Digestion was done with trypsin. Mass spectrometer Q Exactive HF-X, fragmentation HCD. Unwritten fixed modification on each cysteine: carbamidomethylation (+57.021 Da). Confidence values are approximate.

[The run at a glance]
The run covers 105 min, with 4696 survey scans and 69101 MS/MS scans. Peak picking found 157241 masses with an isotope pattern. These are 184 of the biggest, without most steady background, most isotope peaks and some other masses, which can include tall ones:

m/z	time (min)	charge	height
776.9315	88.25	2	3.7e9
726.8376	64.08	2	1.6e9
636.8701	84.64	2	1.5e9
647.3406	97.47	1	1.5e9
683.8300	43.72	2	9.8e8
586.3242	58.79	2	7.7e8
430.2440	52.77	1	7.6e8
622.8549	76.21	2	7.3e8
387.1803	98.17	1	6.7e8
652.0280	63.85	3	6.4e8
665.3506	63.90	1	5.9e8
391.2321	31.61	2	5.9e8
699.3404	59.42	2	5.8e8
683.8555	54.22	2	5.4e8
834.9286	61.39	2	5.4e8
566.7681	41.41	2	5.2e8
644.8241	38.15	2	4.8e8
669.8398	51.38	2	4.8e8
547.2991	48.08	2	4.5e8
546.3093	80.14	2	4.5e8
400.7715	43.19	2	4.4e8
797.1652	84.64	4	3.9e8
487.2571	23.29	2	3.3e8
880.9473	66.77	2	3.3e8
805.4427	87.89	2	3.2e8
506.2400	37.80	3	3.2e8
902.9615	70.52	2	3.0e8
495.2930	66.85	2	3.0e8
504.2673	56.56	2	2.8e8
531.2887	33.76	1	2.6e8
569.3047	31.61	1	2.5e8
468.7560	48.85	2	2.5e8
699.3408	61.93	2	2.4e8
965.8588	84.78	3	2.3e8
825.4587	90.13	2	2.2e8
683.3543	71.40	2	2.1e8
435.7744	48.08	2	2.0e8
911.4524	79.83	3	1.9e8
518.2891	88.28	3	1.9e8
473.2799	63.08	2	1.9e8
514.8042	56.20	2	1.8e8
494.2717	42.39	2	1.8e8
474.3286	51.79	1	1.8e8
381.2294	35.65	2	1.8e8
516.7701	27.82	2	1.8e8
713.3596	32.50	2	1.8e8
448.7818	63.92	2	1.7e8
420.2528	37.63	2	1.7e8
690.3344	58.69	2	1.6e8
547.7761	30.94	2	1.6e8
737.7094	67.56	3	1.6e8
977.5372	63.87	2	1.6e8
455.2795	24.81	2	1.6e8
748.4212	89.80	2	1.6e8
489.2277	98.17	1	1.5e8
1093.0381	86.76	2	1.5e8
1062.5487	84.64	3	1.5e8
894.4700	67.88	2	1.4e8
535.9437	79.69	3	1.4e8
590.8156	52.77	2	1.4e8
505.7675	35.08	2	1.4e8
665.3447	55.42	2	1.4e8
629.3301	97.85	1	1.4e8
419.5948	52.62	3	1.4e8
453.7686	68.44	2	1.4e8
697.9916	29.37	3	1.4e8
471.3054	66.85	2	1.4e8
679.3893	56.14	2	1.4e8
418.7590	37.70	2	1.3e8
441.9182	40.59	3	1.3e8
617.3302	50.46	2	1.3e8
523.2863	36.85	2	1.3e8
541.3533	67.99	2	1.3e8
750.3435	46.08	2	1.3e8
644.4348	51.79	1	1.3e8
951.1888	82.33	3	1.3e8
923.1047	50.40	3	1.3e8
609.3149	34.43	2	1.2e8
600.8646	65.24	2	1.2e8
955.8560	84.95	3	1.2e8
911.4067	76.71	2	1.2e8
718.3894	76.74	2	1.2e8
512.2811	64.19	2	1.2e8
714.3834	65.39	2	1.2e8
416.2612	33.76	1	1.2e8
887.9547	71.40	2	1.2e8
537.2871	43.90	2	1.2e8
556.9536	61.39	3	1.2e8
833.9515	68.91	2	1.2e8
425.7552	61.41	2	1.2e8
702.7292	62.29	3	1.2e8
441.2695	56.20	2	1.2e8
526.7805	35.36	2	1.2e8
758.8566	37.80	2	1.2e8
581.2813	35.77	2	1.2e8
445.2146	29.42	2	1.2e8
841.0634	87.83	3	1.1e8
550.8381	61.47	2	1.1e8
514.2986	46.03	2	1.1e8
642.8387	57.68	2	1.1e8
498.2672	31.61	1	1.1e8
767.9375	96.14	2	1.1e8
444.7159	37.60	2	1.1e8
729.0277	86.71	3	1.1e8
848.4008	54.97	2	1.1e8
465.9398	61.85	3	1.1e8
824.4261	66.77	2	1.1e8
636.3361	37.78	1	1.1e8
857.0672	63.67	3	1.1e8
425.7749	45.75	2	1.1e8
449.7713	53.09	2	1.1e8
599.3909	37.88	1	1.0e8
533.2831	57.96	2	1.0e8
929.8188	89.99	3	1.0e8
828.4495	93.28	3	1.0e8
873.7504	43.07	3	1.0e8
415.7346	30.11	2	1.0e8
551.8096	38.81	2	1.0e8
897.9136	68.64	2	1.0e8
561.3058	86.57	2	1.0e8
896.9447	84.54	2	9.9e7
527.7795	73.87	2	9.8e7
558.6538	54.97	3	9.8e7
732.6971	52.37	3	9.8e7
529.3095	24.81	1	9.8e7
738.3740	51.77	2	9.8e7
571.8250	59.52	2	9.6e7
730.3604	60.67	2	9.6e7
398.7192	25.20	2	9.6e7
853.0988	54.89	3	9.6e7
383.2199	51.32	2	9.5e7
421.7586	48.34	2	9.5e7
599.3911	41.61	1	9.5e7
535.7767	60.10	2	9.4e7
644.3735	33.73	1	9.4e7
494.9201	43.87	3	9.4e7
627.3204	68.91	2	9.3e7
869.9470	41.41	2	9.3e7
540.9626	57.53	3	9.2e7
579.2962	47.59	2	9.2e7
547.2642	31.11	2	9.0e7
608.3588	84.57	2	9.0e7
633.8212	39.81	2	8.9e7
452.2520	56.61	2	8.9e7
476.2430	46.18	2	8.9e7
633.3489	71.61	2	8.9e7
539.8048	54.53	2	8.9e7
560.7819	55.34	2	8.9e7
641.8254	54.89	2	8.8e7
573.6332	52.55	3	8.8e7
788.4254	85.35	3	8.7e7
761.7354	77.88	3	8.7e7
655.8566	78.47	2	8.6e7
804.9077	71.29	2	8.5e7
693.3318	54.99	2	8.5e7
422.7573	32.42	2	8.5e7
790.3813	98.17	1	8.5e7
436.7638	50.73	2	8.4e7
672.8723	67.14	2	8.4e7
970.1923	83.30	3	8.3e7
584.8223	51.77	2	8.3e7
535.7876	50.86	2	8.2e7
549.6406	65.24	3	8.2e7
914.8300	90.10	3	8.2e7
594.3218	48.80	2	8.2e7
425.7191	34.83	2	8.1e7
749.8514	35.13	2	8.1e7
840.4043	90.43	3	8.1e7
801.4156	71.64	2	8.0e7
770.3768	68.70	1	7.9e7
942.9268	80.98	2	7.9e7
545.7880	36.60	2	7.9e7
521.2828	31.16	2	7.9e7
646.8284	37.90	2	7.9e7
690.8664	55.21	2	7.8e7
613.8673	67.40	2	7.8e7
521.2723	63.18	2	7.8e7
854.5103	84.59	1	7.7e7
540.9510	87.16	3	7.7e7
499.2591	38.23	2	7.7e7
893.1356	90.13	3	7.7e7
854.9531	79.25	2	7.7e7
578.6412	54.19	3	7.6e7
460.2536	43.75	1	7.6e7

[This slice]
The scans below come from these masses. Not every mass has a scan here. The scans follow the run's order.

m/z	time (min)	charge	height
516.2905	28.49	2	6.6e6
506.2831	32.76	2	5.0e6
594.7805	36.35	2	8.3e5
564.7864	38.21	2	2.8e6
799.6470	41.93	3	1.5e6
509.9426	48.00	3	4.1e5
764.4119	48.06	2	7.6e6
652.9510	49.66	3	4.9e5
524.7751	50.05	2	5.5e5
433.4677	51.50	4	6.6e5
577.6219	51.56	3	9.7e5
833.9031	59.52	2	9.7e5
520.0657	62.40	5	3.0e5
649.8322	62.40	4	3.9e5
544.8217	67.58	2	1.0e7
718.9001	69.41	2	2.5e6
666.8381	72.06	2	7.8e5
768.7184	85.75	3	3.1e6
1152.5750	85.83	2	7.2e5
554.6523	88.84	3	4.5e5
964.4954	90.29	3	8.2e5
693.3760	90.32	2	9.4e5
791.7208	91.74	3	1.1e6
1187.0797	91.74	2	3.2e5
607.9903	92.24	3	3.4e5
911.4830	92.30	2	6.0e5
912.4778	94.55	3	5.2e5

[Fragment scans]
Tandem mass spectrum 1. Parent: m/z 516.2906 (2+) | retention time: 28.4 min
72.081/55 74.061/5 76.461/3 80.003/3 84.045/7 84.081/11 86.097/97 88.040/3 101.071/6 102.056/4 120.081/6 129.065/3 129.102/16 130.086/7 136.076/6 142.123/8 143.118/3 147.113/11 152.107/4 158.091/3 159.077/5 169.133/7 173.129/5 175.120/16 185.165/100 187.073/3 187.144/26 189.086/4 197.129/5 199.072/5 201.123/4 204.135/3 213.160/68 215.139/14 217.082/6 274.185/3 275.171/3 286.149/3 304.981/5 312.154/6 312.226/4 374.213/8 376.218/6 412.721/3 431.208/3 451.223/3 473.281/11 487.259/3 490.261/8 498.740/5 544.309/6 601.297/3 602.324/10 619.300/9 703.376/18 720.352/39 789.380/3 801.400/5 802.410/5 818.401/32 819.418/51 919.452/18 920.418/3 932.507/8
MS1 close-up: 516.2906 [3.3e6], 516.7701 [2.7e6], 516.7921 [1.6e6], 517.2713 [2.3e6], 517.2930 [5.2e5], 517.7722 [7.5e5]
Peptide: VLVTENTQK (confidence 0.99)
Fragment assignments:
ion	m/z
Imm-V	72.081
Imm-T	74.061
Imm-E-H2O	84.045
Imm-K-NH3	84.081
Imm-L/I	86.097
Imm-Q	101.071
Imm-E	102.056
y1-H2O	129.102
y1-NH3	130.086
y1	147.113
int. VT-CO	173.129
a2	185.165
int. VT	201.123
b2	213.160
y2	275.171
b3	312.226
y3	376.218
y4	490.261
y5-H2O	601.297
y5	619.300
y6	720.352
y7	819.418
y8	932.507

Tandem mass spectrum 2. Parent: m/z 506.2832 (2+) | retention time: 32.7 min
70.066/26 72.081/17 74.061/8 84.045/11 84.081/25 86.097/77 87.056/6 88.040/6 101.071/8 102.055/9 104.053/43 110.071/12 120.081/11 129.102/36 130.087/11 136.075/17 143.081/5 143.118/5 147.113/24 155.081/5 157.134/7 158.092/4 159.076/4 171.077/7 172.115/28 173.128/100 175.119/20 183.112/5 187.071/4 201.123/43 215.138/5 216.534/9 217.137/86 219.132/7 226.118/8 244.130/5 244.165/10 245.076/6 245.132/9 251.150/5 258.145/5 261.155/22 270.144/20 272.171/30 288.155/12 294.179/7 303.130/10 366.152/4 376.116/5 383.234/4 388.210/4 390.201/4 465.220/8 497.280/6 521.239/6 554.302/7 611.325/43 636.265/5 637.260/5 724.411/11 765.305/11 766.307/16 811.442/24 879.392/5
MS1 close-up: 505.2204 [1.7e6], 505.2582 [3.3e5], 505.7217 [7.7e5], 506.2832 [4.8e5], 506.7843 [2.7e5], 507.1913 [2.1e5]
Peptide: SLSLGGGGHVK (confidence 0.99)
Fragment assignments:
ion	m/z
Imm-V	72.081
Imm-K-NH3	84.081
Imm-L/I	86.097
Imm-H	110.071
y1-H2O	129.102
y1-NH3	130.087
y1	147.113
a2	173.128
b2-H2O	183.112
b2	201.123
int. SLG	258.145
b3-H2O	270.144
b3	288.155
y5	497.280
y6	554.302
y7	611.325
y8	724.411
y9	811.442

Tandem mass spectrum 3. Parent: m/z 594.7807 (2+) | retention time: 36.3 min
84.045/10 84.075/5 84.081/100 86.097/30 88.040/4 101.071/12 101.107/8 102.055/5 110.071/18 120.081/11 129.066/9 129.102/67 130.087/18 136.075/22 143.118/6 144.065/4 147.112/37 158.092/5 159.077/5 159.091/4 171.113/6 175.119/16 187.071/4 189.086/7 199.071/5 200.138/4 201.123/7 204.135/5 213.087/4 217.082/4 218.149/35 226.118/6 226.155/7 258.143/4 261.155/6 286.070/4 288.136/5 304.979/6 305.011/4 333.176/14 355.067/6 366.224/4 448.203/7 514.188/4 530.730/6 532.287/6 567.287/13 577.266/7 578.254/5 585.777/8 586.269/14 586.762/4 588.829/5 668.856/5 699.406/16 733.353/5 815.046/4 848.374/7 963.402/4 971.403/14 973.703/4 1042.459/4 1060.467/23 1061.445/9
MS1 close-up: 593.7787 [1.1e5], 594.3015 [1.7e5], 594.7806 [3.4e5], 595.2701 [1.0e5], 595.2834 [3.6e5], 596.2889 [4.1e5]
Peptide: KPDDWVDDAK (confidence 0.99)
Fragment assignments:
ion	m/z
Imm-K-NH3	84.081
Imm-D	88.040
a1	101.107
y1-H2O	129.102
y1-NH3	130.087
y1	147.112
Imm-W	159.091
y2-H2O	200.138
y2-NH3	201.123
y2	218.149
b2	226.155
y3	333.176
y4	448.203
y9^2	530.730
prec-H2O^2	585.777
prec-NH3^2	586.269
y6	733.353
y7	848.374
y8	963.402
b8	971.403
b9	1042.459
y9	1060.467

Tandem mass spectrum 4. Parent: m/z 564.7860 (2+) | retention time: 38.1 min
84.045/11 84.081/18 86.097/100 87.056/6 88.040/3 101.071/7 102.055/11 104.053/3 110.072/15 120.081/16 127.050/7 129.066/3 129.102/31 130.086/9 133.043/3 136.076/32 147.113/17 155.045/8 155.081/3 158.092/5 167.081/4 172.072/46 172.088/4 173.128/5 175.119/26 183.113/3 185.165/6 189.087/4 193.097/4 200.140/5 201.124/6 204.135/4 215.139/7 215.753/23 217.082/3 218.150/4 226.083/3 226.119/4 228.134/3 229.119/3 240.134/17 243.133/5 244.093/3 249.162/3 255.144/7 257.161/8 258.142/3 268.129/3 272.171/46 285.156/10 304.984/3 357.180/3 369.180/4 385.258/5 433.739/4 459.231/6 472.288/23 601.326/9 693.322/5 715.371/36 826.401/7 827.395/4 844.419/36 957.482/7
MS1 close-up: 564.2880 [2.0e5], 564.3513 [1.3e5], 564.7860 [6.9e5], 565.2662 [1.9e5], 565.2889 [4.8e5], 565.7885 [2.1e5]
Peptide: GNIENESIPR (confidence 0.99)
Fragment assignments:
ion	m/z
Imm-E-H2O	84.045
Imm-L/I	86.097
Imm-N	87.056
Imm-E	102.055
b2-NH3	155.045
y1-NH3	158.092
b2	172.072
int. SI-CO	173.128
y1	175.119
int. SI-H2O	183.113
int. ES-CO	189.087
int. NI-CO	200.140
int. SI	201.124
int. IE-CO	215.139
int. ES	217.082
int. EN-H2O	226.083
int. NI	228.134
int. IE	243.133
int. EN	244.093
y2-NH3	255.144
a3	257.161
b3-NH3	268.129
y2	272.171
b3	285.156
y3	385.258
y4	472.288
y5	601.326
y6	715.371
y7-H2O	826.401
y7-NH3	827.395
y7	844.419

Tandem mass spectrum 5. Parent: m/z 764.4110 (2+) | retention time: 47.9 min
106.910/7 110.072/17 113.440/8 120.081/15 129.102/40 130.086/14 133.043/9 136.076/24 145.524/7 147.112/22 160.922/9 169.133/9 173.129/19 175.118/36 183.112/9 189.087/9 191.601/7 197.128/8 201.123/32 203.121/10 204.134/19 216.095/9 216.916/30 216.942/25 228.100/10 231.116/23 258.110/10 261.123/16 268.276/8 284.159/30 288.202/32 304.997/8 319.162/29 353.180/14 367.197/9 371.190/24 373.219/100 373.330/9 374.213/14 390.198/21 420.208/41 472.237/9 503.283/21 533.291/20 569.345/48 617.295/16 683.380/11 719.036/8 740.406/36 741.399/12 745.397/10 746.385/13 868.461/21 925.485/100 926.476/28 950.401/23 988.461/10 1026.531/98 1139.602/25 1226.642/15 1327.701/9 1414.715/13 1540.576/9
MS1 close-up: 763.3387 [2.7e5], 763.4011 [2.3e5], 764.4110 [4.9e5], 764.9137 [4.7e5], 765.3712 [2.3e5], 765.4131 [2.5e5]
Peptide: ISTSLTGQGNPVPTR (confidence 0.99)
Fragment assignments:
ion	m/z
int. PV-CO	169.133
a2	173.129
y1	175.118
b2-H2O	183.112
int. ST	189.087
int. PV	197.128
b2	201.123
b3-H2O	284.159
b4-H2O	371.190
y3	373.219
y5	569.345
y6	683.380
y7	740.406
y8	868.461
y9	925.485
y10	1026.531
y11	1139.602
y12	1226.642
y13	1327.701
y14	1414.715

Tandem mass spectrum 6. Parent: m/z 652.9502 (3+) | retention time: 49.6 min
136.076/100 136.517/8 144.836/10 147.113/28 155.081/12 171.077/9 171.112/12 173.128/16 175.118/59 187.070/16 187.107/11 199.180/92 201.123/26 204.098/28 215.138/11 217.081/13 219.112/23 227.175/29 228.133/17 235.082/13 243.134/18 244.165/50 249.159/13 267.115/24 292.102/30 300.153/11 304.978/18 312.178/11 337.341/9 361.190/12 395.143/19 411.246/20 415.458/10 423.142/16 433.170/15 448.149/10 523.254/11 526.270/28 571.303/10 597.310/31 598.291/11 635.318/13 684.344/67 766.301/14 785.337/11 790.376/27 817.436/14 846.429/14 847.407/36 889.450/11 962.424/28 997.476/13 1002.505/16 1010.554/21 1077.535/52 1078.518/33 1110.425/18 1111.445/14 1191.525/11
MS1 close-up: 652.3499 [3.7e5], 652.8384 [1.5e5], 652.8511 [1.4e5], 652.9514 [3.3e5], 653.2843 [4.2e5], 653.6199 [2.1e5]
Peptide: FPGYDGETQDYSADVHR (confidence 0.99)
Fragment assignments:
ion	m/z
Imm-Y	136.076
y1	175.118
y2	312.178
y3	411.246
int. PGYD	433.170
y4	526.270
y5	597.310
y6	684.344
b7	766.301
y7	847.407
y8	962.424
b10	1110.425
y10	1191.525

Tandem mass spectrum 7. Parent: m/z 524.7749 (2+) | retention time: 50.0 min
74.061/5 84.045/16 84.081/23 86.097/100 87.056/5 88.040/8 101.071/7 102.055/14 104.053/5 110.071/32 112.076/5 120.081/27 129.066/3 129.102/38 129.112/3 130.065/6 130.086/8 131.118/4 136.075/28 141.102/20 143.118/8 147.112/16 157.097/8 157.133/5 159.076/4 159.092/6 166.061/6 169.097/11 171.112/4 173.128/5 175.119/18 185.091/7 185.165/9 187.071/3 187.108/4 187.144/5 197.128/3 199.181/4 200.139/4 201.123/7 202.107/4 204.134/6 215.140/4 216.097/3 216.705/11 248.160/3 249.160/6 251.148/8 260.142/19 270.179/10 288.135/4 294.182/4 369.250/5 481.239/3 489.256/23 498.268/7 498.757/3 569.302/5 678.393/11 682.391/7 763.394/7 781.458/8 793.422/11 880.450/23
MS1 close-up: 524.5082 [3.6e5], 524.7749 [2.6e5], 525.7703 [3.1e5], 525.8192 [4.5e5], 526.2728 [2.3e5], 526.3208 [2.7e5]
Peptide: APSDGSFLVR (confidence 0.99)
Fragment assignments:
ion	m/z
Imm-L/I	86.097
Imm-D	88.040
Imm-F	120.081
Imm-R	129.112
a2	141.102
b2	169.097
y1	175.119
y9^2	489.256
y6	678.393
y7	793.422
y8	880.450

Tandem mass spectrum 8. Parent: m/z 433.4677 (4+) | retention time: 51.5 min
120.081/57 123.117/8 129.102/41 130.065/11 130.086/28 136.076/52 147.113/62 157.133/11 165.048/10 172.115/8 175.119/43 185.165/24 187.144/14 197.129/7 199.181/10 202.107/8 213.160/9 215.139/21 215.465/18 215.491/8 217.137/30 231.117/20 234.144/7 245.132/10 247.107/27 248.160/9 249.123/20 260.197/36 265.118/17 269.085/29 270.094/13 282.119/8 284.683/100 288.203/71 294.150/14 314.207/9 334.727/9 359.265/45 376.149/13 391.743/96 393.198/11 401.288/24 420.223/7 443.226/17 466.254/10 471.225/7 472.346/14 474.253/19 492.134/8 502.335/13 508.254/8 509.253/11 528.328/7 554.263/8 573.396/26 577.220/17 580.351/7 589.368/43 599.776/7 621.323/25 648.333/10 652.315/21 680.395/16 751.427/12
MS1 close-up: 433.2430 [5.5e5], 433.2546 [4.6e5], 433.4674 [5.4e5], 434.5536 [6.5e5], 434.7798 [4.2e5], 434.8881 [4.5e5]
Peptide: LSGHSSYITHLDWSK (confidence 0.90)
Fragment assignments:
ion	m/z
y1-H2O	129.102
y1-NH3	130.086
Imm-Y	136.076
y1	147.113
y2	234.144
y6^2	393.198
y3	420.223
y5	648.333

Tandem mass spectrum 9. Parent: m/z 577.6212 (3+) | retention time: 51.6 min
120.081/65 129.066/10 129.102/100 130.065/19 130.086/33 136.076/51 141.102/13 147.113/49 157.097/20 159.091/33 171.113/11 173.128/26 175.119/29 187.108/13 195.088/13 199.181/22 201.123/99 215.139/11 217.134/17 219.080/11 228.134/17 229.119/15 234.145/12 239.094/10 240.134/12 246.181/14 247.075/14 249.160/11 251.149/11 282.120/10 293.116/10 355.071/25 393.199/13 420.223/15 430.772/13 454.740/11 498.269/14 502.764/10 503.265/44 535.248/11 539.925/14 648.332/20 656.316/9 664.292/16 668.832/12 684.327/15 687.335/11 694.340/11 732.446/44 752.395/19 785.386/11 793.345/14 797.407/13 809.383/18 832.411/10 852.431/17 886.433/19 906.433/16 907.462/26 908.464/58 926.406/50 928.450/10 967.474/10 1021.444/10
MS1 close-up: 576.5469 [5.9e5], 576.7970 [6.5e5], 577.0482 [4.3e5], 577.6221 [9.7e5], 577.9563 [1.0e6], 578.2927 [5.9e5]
Same neutral mass as scan 8, in a different charge state and at about the same time. Shared peaks include scan 8's y1, y2, y3, y5 and y6^2.
Peptide: LSGHSSYITHLDWSK (confidence 0.99)
Fragment assignments:
ion	m/z
y1-H2O	129.102
y1-NH3	130.086
Imm-Y	136.076
y1	147.113
Imm-W	159.091
a2	173.128
b2	201.123
y2	234.145
b3-H2O	240.134
int. SGH	282.120
y6^2	393.199
y3	420.223
y4	535.248
y14^3	539.925
y5	648.332
b12^2	656.316
y11^2	668.832
y6	785.386
y14^2	809.383
y7	886.433
b9-H2O	928.450

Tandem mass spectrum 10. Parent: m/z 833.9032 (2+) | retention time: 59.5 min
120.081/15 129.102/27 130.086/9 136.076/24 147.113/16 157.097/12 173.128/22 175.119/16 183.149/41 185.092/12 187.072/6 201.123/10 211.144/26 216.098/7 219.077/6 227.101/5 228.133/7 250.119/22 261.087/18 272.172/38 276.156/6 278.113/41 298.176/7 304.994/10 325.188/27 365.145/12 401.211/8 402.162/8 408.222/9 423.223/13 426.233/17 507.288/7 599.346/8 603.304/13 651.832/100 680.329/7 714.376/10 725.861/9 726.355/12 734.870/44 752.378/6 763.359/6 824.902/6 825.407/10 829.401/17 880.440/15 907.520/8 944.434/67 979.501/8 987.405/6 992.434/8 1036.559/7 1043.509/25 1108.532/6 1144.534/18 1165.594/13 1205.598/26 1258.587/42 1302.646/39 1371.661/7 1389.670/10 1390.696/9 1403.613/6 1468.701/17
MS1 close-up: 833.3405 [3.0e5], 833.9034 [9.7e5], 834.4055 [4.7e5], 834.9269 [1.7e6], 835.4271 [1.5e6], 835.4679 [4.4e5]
Peptide: NYSPPEVQETVFEK (confidence 0.99)
Fragment assignments:
ion	m/z
Imm-F	120.081
y1-H2O	129.102
y1-NH3	130.086
Imm-Y	136.076
y1	147.113
a2	250.119
b2-NH3	261.087
y2	276.156
b2	278.113
b3	365.145
y3	423.223
y10^2	603.304
y11^2	651.832
y6	752.378
prec-H2O^2	824.902
prec-H2O^2 13C	825.407
y7	880.440
y8	979.501
y9	1108.532
y10	1205.598
y11	1302.646
y12-H2O	1371.661
y12	1389.670

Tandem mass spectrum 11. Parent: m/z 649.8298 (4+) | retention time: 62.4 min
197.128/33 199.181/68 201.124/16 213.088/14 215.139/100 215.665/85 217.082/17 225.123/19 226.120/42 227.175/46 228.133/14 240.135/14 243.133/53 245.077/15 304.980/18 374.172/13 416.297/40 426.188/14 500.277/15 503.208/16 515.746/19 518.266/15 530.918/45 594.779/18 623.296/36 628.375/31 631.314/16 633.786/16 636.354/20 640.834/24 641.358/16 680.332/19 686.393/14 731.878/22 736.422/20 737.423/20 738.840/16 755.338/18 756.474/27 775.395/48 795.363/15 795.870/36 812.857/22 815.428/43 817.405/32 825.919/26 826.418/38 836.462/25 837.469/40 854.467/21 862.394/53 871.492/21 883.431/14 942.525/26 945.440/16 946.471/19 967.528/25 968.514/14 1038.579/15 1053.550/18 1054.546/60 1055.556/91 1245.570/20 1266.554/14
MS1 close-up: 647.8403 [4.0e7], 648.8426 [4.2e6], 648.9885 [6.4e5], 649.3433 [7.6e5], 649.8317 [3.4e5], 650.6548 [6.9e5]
Peptide: ALKPFEEMTSDEYLADKPDLRK (confidence 0.99)
Fragment assignments:
ion	m/z
b4-NH3^2	197.128
int. PFE	374.172
y3	416.297
b9-NH3^2	515.746
y5	628.375
b6	686.393
y12^2	731.878
y6	756.474
y13^2	775.395
b7	815.428
b21^3	817.405
y14^2	825.919
y14^2 13C	826.418
y7-NH3	854.467
y7	871.492
y8	942.525
b8	946.471
y9-NH3	1038.579

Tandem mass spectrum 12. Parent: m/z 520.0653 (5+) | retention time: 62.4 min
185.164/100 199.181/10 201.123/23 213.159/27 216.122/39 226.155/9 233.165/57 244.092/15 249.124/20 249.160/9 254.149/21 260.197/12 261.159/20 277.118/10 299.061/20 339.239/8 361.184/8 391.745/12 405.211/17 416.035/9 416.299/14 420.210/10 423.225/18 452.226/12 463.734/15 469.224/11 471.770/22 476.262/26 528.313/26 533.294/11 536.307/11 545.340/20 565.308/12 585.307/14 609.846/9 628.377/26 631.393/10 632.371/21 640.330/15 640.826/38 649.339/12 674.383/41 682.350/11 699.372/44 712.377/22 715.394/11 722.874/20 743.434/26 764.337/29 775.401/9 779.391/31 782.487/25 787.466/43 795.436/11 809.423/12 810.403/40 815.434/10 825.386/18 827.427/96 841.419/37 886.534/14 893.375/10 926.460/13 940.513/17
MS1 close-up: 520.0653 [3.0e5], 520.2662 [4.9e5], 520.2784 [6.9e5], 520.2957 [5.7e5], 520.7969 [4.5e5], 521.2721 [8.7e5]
Same neutral mass as scan 11, in a different charge state and at about the same time. Recurring here: scan 11's b7, y3, y5 and y13^2.
Peptide: ALKPFEEMTSDEYLADKPDLRK (confidence 0.90)
Fragment assignments:
ion	m/z
y3	416.299
y8^2	471.770
y9^2	528.313
y10^2	609.846
y5	628.377
y12-H2O^2	722.874
y13^2	775.401
b7	815.434

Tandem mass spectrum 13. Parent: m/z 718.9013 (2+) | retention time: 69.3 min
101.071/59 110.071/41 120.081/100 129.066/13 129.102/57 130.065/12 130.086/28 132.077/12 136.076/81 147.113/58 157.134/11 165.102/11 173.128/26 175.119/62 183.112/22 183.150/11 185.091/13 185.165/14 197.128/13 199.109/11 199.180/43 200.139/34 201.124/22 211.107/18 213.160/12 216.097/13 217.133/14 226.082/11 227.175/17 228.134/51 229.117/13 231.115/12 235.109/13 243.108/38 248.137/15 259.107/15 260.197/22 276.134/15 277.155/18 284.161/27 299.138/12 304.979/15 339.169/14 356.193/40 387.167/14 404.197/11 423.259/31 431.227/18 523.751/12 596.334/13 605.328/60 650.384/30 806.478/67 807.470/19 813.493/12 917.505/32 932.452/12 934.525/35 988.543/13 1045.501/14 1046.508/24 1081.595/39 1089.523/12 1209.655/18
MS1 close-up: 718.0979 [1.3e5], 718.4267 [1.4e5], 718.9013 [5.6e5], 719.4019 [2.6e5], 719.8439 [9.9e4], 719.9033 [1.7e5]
Peptide: INQFQGVNLYIK (confidence 0.99)
Fragment assignments:
ion	m/z
Imm-Q	101.071
Imm-F	120.081
y1-H2O	129.102
y1-NH3	130.086
Imm-Y	136.076
y1	147.113
a2	200.139
b2-NH3	211.107
b2	228.134
int. NQ	243.108
int. QF-CO	248.137
y2	260.197
int. QF	276.134
int. LY	277.155
b3-NH3	339.169
b3	356.193
y3	423.259
y10^2	605.328
y5	650.384
y7	806.478
y8-NH3	917.505
y8	934.525
y9	1081.595
y10	1209.655

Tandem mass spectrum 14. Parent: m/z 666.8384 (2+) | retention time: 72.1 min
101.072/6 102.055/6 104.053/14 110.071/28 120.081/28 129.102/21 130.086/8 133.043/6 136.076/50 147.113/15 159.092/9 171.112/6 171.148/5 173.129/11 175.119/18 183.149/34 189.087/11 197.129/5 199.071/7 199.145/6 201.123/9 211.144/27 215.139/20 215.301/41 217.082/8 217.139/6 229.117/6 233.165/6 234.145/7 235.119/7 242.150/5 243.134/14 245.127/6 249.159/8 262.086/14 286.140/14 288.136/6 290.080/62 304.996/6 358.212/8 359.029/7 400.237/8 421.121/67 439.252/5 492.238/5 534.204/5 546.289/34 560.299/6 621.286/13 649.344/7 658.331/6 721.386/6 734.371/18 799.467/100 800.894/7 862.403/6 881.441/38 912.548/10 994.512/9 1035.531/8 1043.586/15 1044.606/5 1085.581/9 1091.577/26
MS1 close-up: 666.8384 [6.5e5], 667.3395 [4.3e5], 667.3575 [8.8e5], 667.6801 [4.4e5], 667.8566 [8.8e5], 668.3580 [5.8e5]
Peptide: no reliable match

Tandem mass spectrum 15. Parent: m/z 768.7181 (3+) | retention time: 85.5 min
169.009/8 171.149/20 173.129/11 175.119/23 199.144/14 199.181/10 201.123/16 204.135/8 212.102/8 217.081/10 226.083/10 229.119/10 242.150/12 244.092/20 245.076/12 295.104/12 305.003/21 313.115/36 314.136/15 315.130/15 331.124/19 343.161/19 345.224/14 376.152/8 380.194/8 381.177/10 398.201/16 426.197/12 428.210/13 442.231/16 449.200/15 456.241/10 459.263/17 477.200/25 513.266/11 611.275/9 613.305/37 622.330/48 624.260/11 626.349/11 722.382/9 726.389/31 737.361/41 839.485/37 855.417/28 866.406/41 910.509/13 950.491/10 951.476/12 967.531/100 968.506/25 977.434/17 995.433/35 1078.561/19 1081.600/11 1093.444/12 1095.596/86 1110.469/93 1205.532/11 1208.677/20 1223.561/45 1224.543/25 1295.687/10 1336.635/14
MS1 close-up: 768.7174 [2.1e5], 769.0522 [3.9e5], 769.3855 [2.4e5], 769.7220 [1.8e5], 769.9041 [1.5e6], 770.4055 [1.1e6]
Peptide: VVNEALNDLLIDEEDYNGLR (confidence 0.99)
Fragment assignments:
ion	m/z
a2	171.149
y1	175.119
b2	199.144
int. DL-CO	201.123
int. DE-CO	217.081
int. NE-H2O	226.083
int. DL	229.119
int. NE	244.092
int. DE	245.076
int. NEA	315.130
int. VNE	343.161
y3	345.224
int. NEAL	428.210
b4	442.231
int. LNDL	456.241
y4	459.263
b5	513.266
y5	622.330
b6	626.349
b7-H2O	722.382
y6	737.361
b8	855.417
y7	866.406
b9-H2O	950.491
b9-NH3	951.476
b9	968.506
y8-H2O	977.434
y8	995.433
b10	1081.600
y9-NH3	1093.444
y9	1110.469
y10-H2O	1205.532
y10	1223.561
y11	1336.635

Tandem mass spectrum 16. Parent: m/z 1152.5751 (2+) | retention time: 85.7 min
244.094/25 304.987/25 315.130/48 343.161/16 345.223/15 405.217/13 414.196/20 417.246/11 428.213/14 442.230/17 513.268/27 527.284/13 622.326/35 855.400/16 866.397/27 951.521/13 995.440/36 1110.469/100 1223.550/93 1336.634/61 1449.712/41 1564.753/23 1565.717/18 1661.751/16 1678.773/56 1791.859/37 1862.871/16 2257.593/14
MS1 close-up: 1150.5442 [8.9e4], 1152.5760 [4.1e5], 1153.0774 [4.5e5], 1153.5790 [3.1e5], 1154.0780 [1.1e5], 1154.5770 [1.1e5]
The same neutral mass as scan 15, at another charge and at about the same time. The peaks in common include scan 15's b5, y3, y5, y7, y8, y9, y10 and y11.
Peptide: VVNEALNDLLIDEEDYNGLR (confidence 0.99)
Fragment assignments:
ion	m/z
int. NE	244.094
int. NEA	315.130
int. VNE	343.161
y3	345.223
int. VNEA	414.196
int. NEAL	428.213
b4	442.230
b5	513.268
y5	622.326
y7	866.397
y8	995.440
y9	1110.469
y10	1223.550
y11	1336.634
y12	1449.712
y13	1564.753
y14-NH3	1661.751
y14	1678.773
y15	1791.859

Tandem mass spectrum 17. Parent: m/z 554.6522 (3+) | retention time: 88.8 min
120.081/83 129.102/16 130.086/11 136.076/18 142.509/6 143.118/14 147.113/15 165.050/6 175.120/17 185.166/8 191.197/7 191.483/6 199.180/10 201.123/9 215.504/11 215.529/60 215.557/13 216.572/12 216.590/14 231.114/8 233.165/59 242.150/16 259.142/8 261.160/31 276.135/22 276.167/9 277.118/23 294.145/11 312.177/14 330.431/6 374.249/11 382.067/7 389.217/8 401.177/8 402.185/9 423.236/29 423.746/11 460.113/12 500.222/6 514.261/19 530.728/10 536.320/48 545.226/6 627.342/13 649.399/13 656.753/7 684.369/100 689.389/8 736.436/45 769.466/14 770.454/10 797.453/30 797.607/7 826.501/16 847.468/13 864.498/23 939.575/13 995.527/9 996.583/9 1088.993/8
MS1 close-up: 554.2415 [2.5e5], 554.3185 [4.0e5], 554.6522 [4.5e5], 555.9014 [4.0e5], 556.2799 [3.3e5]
Peptide: REDLLGIQSLLFTR via the M+1 peak (confidence 0.99)
Fragment assignments:
ion	m/z
Imm-F	120.081
y1	175.120
int. SL	201.123
int. LF-CO	233.165
int. IQ	242.150
y2-NH3	259.142
int. LF	261.160
y2	276.167
b3	401.177
y3	423.236
y7-H2O^2	423.746
b4	514.261
y4	536.320
b5	627.342
y5	649.399
b6	684.369
y6	736.436
b7	797.453
y7-NH3	847.468
y7	864.498
b9-NH3	995.527

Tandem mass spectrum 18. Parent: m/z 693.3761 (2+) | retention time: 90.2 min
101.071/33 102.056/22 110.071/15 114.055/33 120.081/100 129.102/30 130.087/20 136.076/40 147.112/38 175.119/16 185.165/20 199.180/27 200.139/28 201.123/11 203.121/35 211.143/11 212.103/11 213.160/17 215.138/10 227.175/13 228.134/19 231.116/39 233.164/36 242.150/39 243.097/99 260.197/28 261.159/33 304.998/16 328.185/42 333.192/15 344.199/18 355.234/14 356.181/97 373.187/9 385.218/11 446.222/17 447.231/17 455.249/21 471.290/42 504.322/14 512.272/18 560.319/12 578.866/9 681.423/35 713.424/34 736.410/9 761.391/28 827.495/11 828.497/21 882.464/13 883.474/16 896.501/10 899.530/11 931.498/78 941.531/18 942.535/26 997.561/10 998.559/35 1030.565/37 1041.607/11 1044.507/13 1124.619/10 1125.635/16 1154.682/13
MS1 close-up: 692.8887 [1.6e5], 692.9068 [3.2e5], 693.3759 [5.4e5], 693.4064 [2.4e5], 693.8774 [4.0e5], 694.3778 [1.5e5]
Peptide: (+42.01)-AELVGISNLNWK (confidence 0.99)
Fragment assignments:
ion	m/z
Imm-E	102.056
b1	114.055
y1-H2O	129.102
y1-NH3	130.087
y1	147.112
b2	243.097
a3	328.185
y2	333.192
b3	356.181
y3	447.231
b4	455.249
b5	512.272
y4	560.319
y6	761.391
y8	931.498
y9	1030.565
y10-H2O	1125.635

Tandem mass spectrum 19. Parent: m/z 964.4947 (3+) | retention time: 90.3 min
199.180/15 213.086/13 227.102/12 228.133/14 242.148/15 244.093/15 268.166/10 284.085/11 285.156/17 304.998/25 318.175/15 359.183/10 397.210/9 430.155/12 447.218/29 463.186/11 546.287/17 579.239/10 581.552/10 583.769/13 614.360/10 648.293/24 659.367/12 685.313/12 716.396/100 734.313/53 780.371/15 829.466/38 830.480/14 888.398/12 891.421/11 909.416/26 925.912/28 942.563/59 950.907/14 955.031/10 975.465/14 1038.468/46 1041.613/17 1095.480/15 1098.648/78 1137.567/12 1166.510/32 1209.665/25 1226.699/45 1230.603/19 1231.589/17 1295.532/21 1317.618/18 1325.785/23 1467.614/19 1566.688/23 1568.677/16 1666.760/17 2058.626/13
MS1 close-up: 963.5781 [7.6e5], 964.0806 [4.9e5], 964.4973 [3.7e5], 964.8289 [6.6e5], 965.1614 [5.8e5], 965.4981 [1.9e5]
Peptide: IIQHCQEEGAEGDVVQGVLLGLVEGNK (confidence 0.99)
Fragment assignments:
ion	m/z
a2	199.180
int. VQ	228.133
int. IQ	242.148
int. VQG	285.156
y3	318.175
y4	447.218
y5	546.287
b10^2	583.769
b11^2	648.293
y6	659.367
y7	716.396
b13^2	734.313
b6	780.371
y8	829.466
b16-H2O^2	888.398
b7-H2O	891.421
b7	909.416
b17^2	925.912
y9	942.563
b18^2	975.465
b8	1038.468
y10	1041.613
b9	1095.480
y11	1098.648
b10	1166.510
y12-NH3	1209.665
y12	1226.699
y13	1325.785
b13	1467.614
b14	1566.688

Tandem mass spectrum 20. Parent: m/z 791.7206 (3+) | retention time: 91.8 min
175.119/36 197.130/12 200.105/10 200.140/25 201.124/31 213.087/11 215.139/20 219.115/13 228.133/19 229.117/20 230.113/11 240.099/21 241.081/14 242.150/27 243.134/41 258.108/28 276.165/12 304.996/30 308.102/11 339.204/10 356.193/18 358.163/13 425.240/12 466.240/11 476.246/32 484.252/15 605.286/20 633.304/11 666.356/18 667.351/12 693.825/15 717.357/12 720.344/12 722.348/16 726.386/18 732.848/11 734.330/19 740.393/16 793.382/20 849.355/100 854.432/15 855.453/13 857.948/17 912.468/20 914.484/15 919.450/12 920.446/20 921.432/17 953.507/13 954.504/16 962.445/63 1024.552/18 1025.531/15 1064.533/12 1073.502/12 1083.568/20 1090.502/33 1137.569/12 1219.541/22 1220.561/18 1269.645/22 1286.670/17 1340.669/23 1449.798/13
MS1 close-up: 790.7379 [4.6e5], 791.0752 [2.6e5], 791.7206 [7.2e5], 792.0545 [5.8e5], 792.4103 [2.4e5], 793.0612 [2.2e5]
Peptide: NLQQSILDLEEQLDEEEATR (confidence 0.99)
Fragment assignments:
ion	m/z
y1	175.119
a2	200.140
int. SI	201.124
int. LE-CO	215.139
b2	228.133
int. LD	229.117
y4-NH3^2	230.113
int. EQ-H2O	240.099
int. LQ	242.150
int. LE	243.134
int. EQ	258.108
y2	276.165
b3	356.193
int. DLE	358.163
b4-H2O	466.240
y4	476.246
b4	484.252
y5	605.286
b6-H2O	666.356
b6-NH3	667.351
y6	734.330
y7	849.355
b8	912.468
y8	962.445
y18^2	1073.502
y9	1090.502
b10-NH3	1137.569
y10	1219.541

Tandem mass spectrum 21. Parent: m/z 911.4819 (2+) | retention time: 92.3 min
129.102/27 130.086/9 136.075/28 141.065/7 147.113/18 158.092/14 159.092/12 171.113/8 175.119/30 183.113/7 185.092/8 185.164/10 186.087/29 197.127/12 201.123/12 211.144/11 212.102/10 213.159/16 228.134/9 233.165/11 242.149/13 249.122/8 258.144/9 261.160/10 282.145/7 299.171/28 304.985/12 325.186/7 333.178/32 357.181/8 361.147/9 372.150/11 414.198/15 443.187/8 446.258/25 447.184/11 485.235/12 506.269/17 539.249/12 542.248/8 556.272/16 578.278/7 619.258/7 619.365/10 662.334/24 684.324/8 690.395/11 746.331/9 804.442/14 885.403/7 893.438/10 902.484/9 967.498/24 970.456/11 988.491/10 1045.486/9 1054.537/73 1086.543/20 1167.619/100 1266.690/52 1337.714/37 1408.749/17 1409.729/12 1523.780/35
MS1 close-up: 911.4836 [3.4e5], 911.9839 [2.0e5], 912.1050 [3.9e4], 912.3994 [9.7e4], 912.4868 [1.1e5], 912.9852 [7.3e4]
Peptide: NALDAAVLSYNAISMLR (confidence 0.99)
Fragment assignments:
ion	m/z
Imm-Y	136.075
a2	158.092
int. AV	171.113
y1	175.119
int. LS-H2O	183.113
int. VL-CO	185.164
b2	186.087
int. LS	201.123
int. VL	213.159
int. AAV	242.149
b3-NH3	282.145
b3	299.171
b4	414.198
b5	485.235
y4	506.269
b6-NH3	539.249
b6	556.272
y5	619.365
y6	690.395
y7	804.442
prec-H2O^2	902.484
y8	967.498
y9	1054.537
y10	1167.619
y11	1266.690
y12	1337.714
y13	1408.749
y14	1523.780

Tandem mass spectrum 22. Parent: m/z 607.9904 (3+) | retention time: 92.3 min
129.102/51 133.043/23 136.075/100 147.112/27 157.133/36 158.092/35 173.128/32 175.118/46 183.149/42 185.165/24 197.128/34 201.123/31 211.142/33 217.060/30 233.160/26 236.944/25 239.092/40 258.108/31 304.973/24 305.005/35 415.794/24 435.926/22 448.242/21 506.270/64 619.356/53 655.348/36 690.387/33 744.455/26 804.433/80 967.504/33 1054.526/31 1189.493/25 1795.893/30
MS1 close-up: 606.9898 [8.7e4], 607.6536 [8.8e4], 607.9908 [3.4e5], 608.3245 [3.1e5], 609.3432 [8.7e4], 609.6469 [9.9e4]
Same neutral mass as scan 21, at another charge and at about the same time. Recurring here: scan 21's y1, y4, y5, y6, y7, y8 and y9.
Peptide: NALDAAVLSYNAISMLR (confidence 0.99)
Fragment assignments:
ion	m/z
Imm-Y	136.075
a2	158.092
int. LS-CO	173.128
y1	175.118
int. LS	201.123
int. DAA	258.108
y4	506.270
y5	619.356
b7	655.348
y6	690.387
y7	804.433
y8	967.504
y9	1054.526

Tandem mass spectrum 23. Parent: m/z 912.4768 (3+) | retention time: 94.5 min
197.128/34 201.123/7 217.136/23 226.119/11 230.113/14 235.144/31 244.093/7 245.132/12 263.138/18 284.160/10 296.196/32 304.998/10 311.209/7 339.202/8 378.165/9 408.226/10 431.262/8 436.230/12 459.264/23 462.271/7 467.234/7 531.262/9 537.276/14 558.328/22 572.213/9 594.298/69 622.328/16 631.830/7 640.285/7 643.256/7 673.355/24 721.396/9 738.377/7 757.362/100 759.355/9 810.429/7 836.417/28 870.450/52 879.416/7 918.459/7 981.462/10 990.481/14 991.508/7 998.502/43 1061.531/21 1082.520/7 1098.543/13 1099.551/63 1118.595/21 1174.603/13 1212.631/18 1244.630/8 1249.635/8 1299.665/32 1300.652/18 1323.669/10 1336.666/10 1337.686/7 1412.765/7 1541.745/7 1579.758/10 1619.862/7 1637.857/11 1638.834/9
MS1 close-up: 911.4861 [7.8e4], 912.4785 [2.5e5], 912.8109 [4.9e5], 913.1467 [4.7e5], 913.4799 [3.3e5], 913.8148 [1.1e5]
Peptide: YVPVVYVDYPGAISLTQIYGTFNR (confidence 0.99)
Fragment assignments:
ion	m/z
int. VP	197.128
int. IS	201.123
int. PGA	226.119
int. TQ	230.113
a2	235.144
b2	263.138
int. VPV	296.196
int. PGAI	339.202
int. YVD	378.165
a4	431.262
y3	436.230
b4	459.264
y4	537.276
b5	558.328
y5	594.298
int. PVVYVD	673.355
b6	721.396
y6	757.362
y15-H2O^2	810.429
y7	870.450
y8	998.502
y9-NH3	1082.520
b9	1098.543
y9	1099.551
y10	1212.631
y11	1299.665
b12	1323.669
y15-H2O	1619.862
y15	1637.857

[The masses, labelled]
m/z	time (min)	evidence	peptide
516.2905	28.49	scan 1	VLVTENTQK
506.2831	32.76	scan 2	SLSLGGGGHVK
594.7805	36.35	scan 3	KPDDWVDDAK
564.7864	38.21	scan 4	GNIENESIPR
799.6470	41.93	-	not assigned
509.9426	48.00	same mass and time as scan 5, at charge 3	ISTSLTGQGNPVPTR
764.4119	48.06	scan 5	ISTSLTGQGNPVPTR
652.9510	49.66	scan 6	FPGYDGETQDYSADVHR
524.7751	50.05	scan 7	APSDGSFLVR
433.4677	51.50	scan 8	LSGHSSYITHLDWSK
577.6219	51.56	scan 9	LSGHSSYITHLDWSK
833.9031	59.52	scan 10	NYSPPEVQETVFEK
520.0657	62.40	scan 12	ALKPFEEMTSDEYLADKPDLRK
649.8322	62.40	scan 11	ALKPFEEMTSDEYLADKPDLRK
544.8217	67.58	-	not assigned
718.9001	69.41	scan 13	INQFQGVNLYIK
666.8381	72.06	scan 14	not assigned
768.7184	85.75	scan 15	VVNEALNDLLIDEEDYNGLR
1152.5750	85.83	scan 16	VVNEALNDLLIDEEDYNGLR
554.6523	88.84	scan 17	REDLLGIQSLLFTR via the M+1 peak
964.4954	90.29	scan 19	IIQHCQEEGAEGDVVQGVLLGLVEGNK
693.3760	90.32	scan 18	(+42.01)-AELVGISNLNWK
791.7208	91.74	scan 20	NLQQSILDLEEQLDEEEATR
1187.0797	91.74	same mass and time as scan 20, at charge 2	NLQQSILDLEEQLDEEEATR
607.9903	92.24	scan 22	NALDAAVLSYNAISMLR
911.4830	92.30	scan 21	NALDAAVLSYNAISMLR
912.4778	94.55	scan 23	YVPVVYVDYPGAISLTQIYGTFNR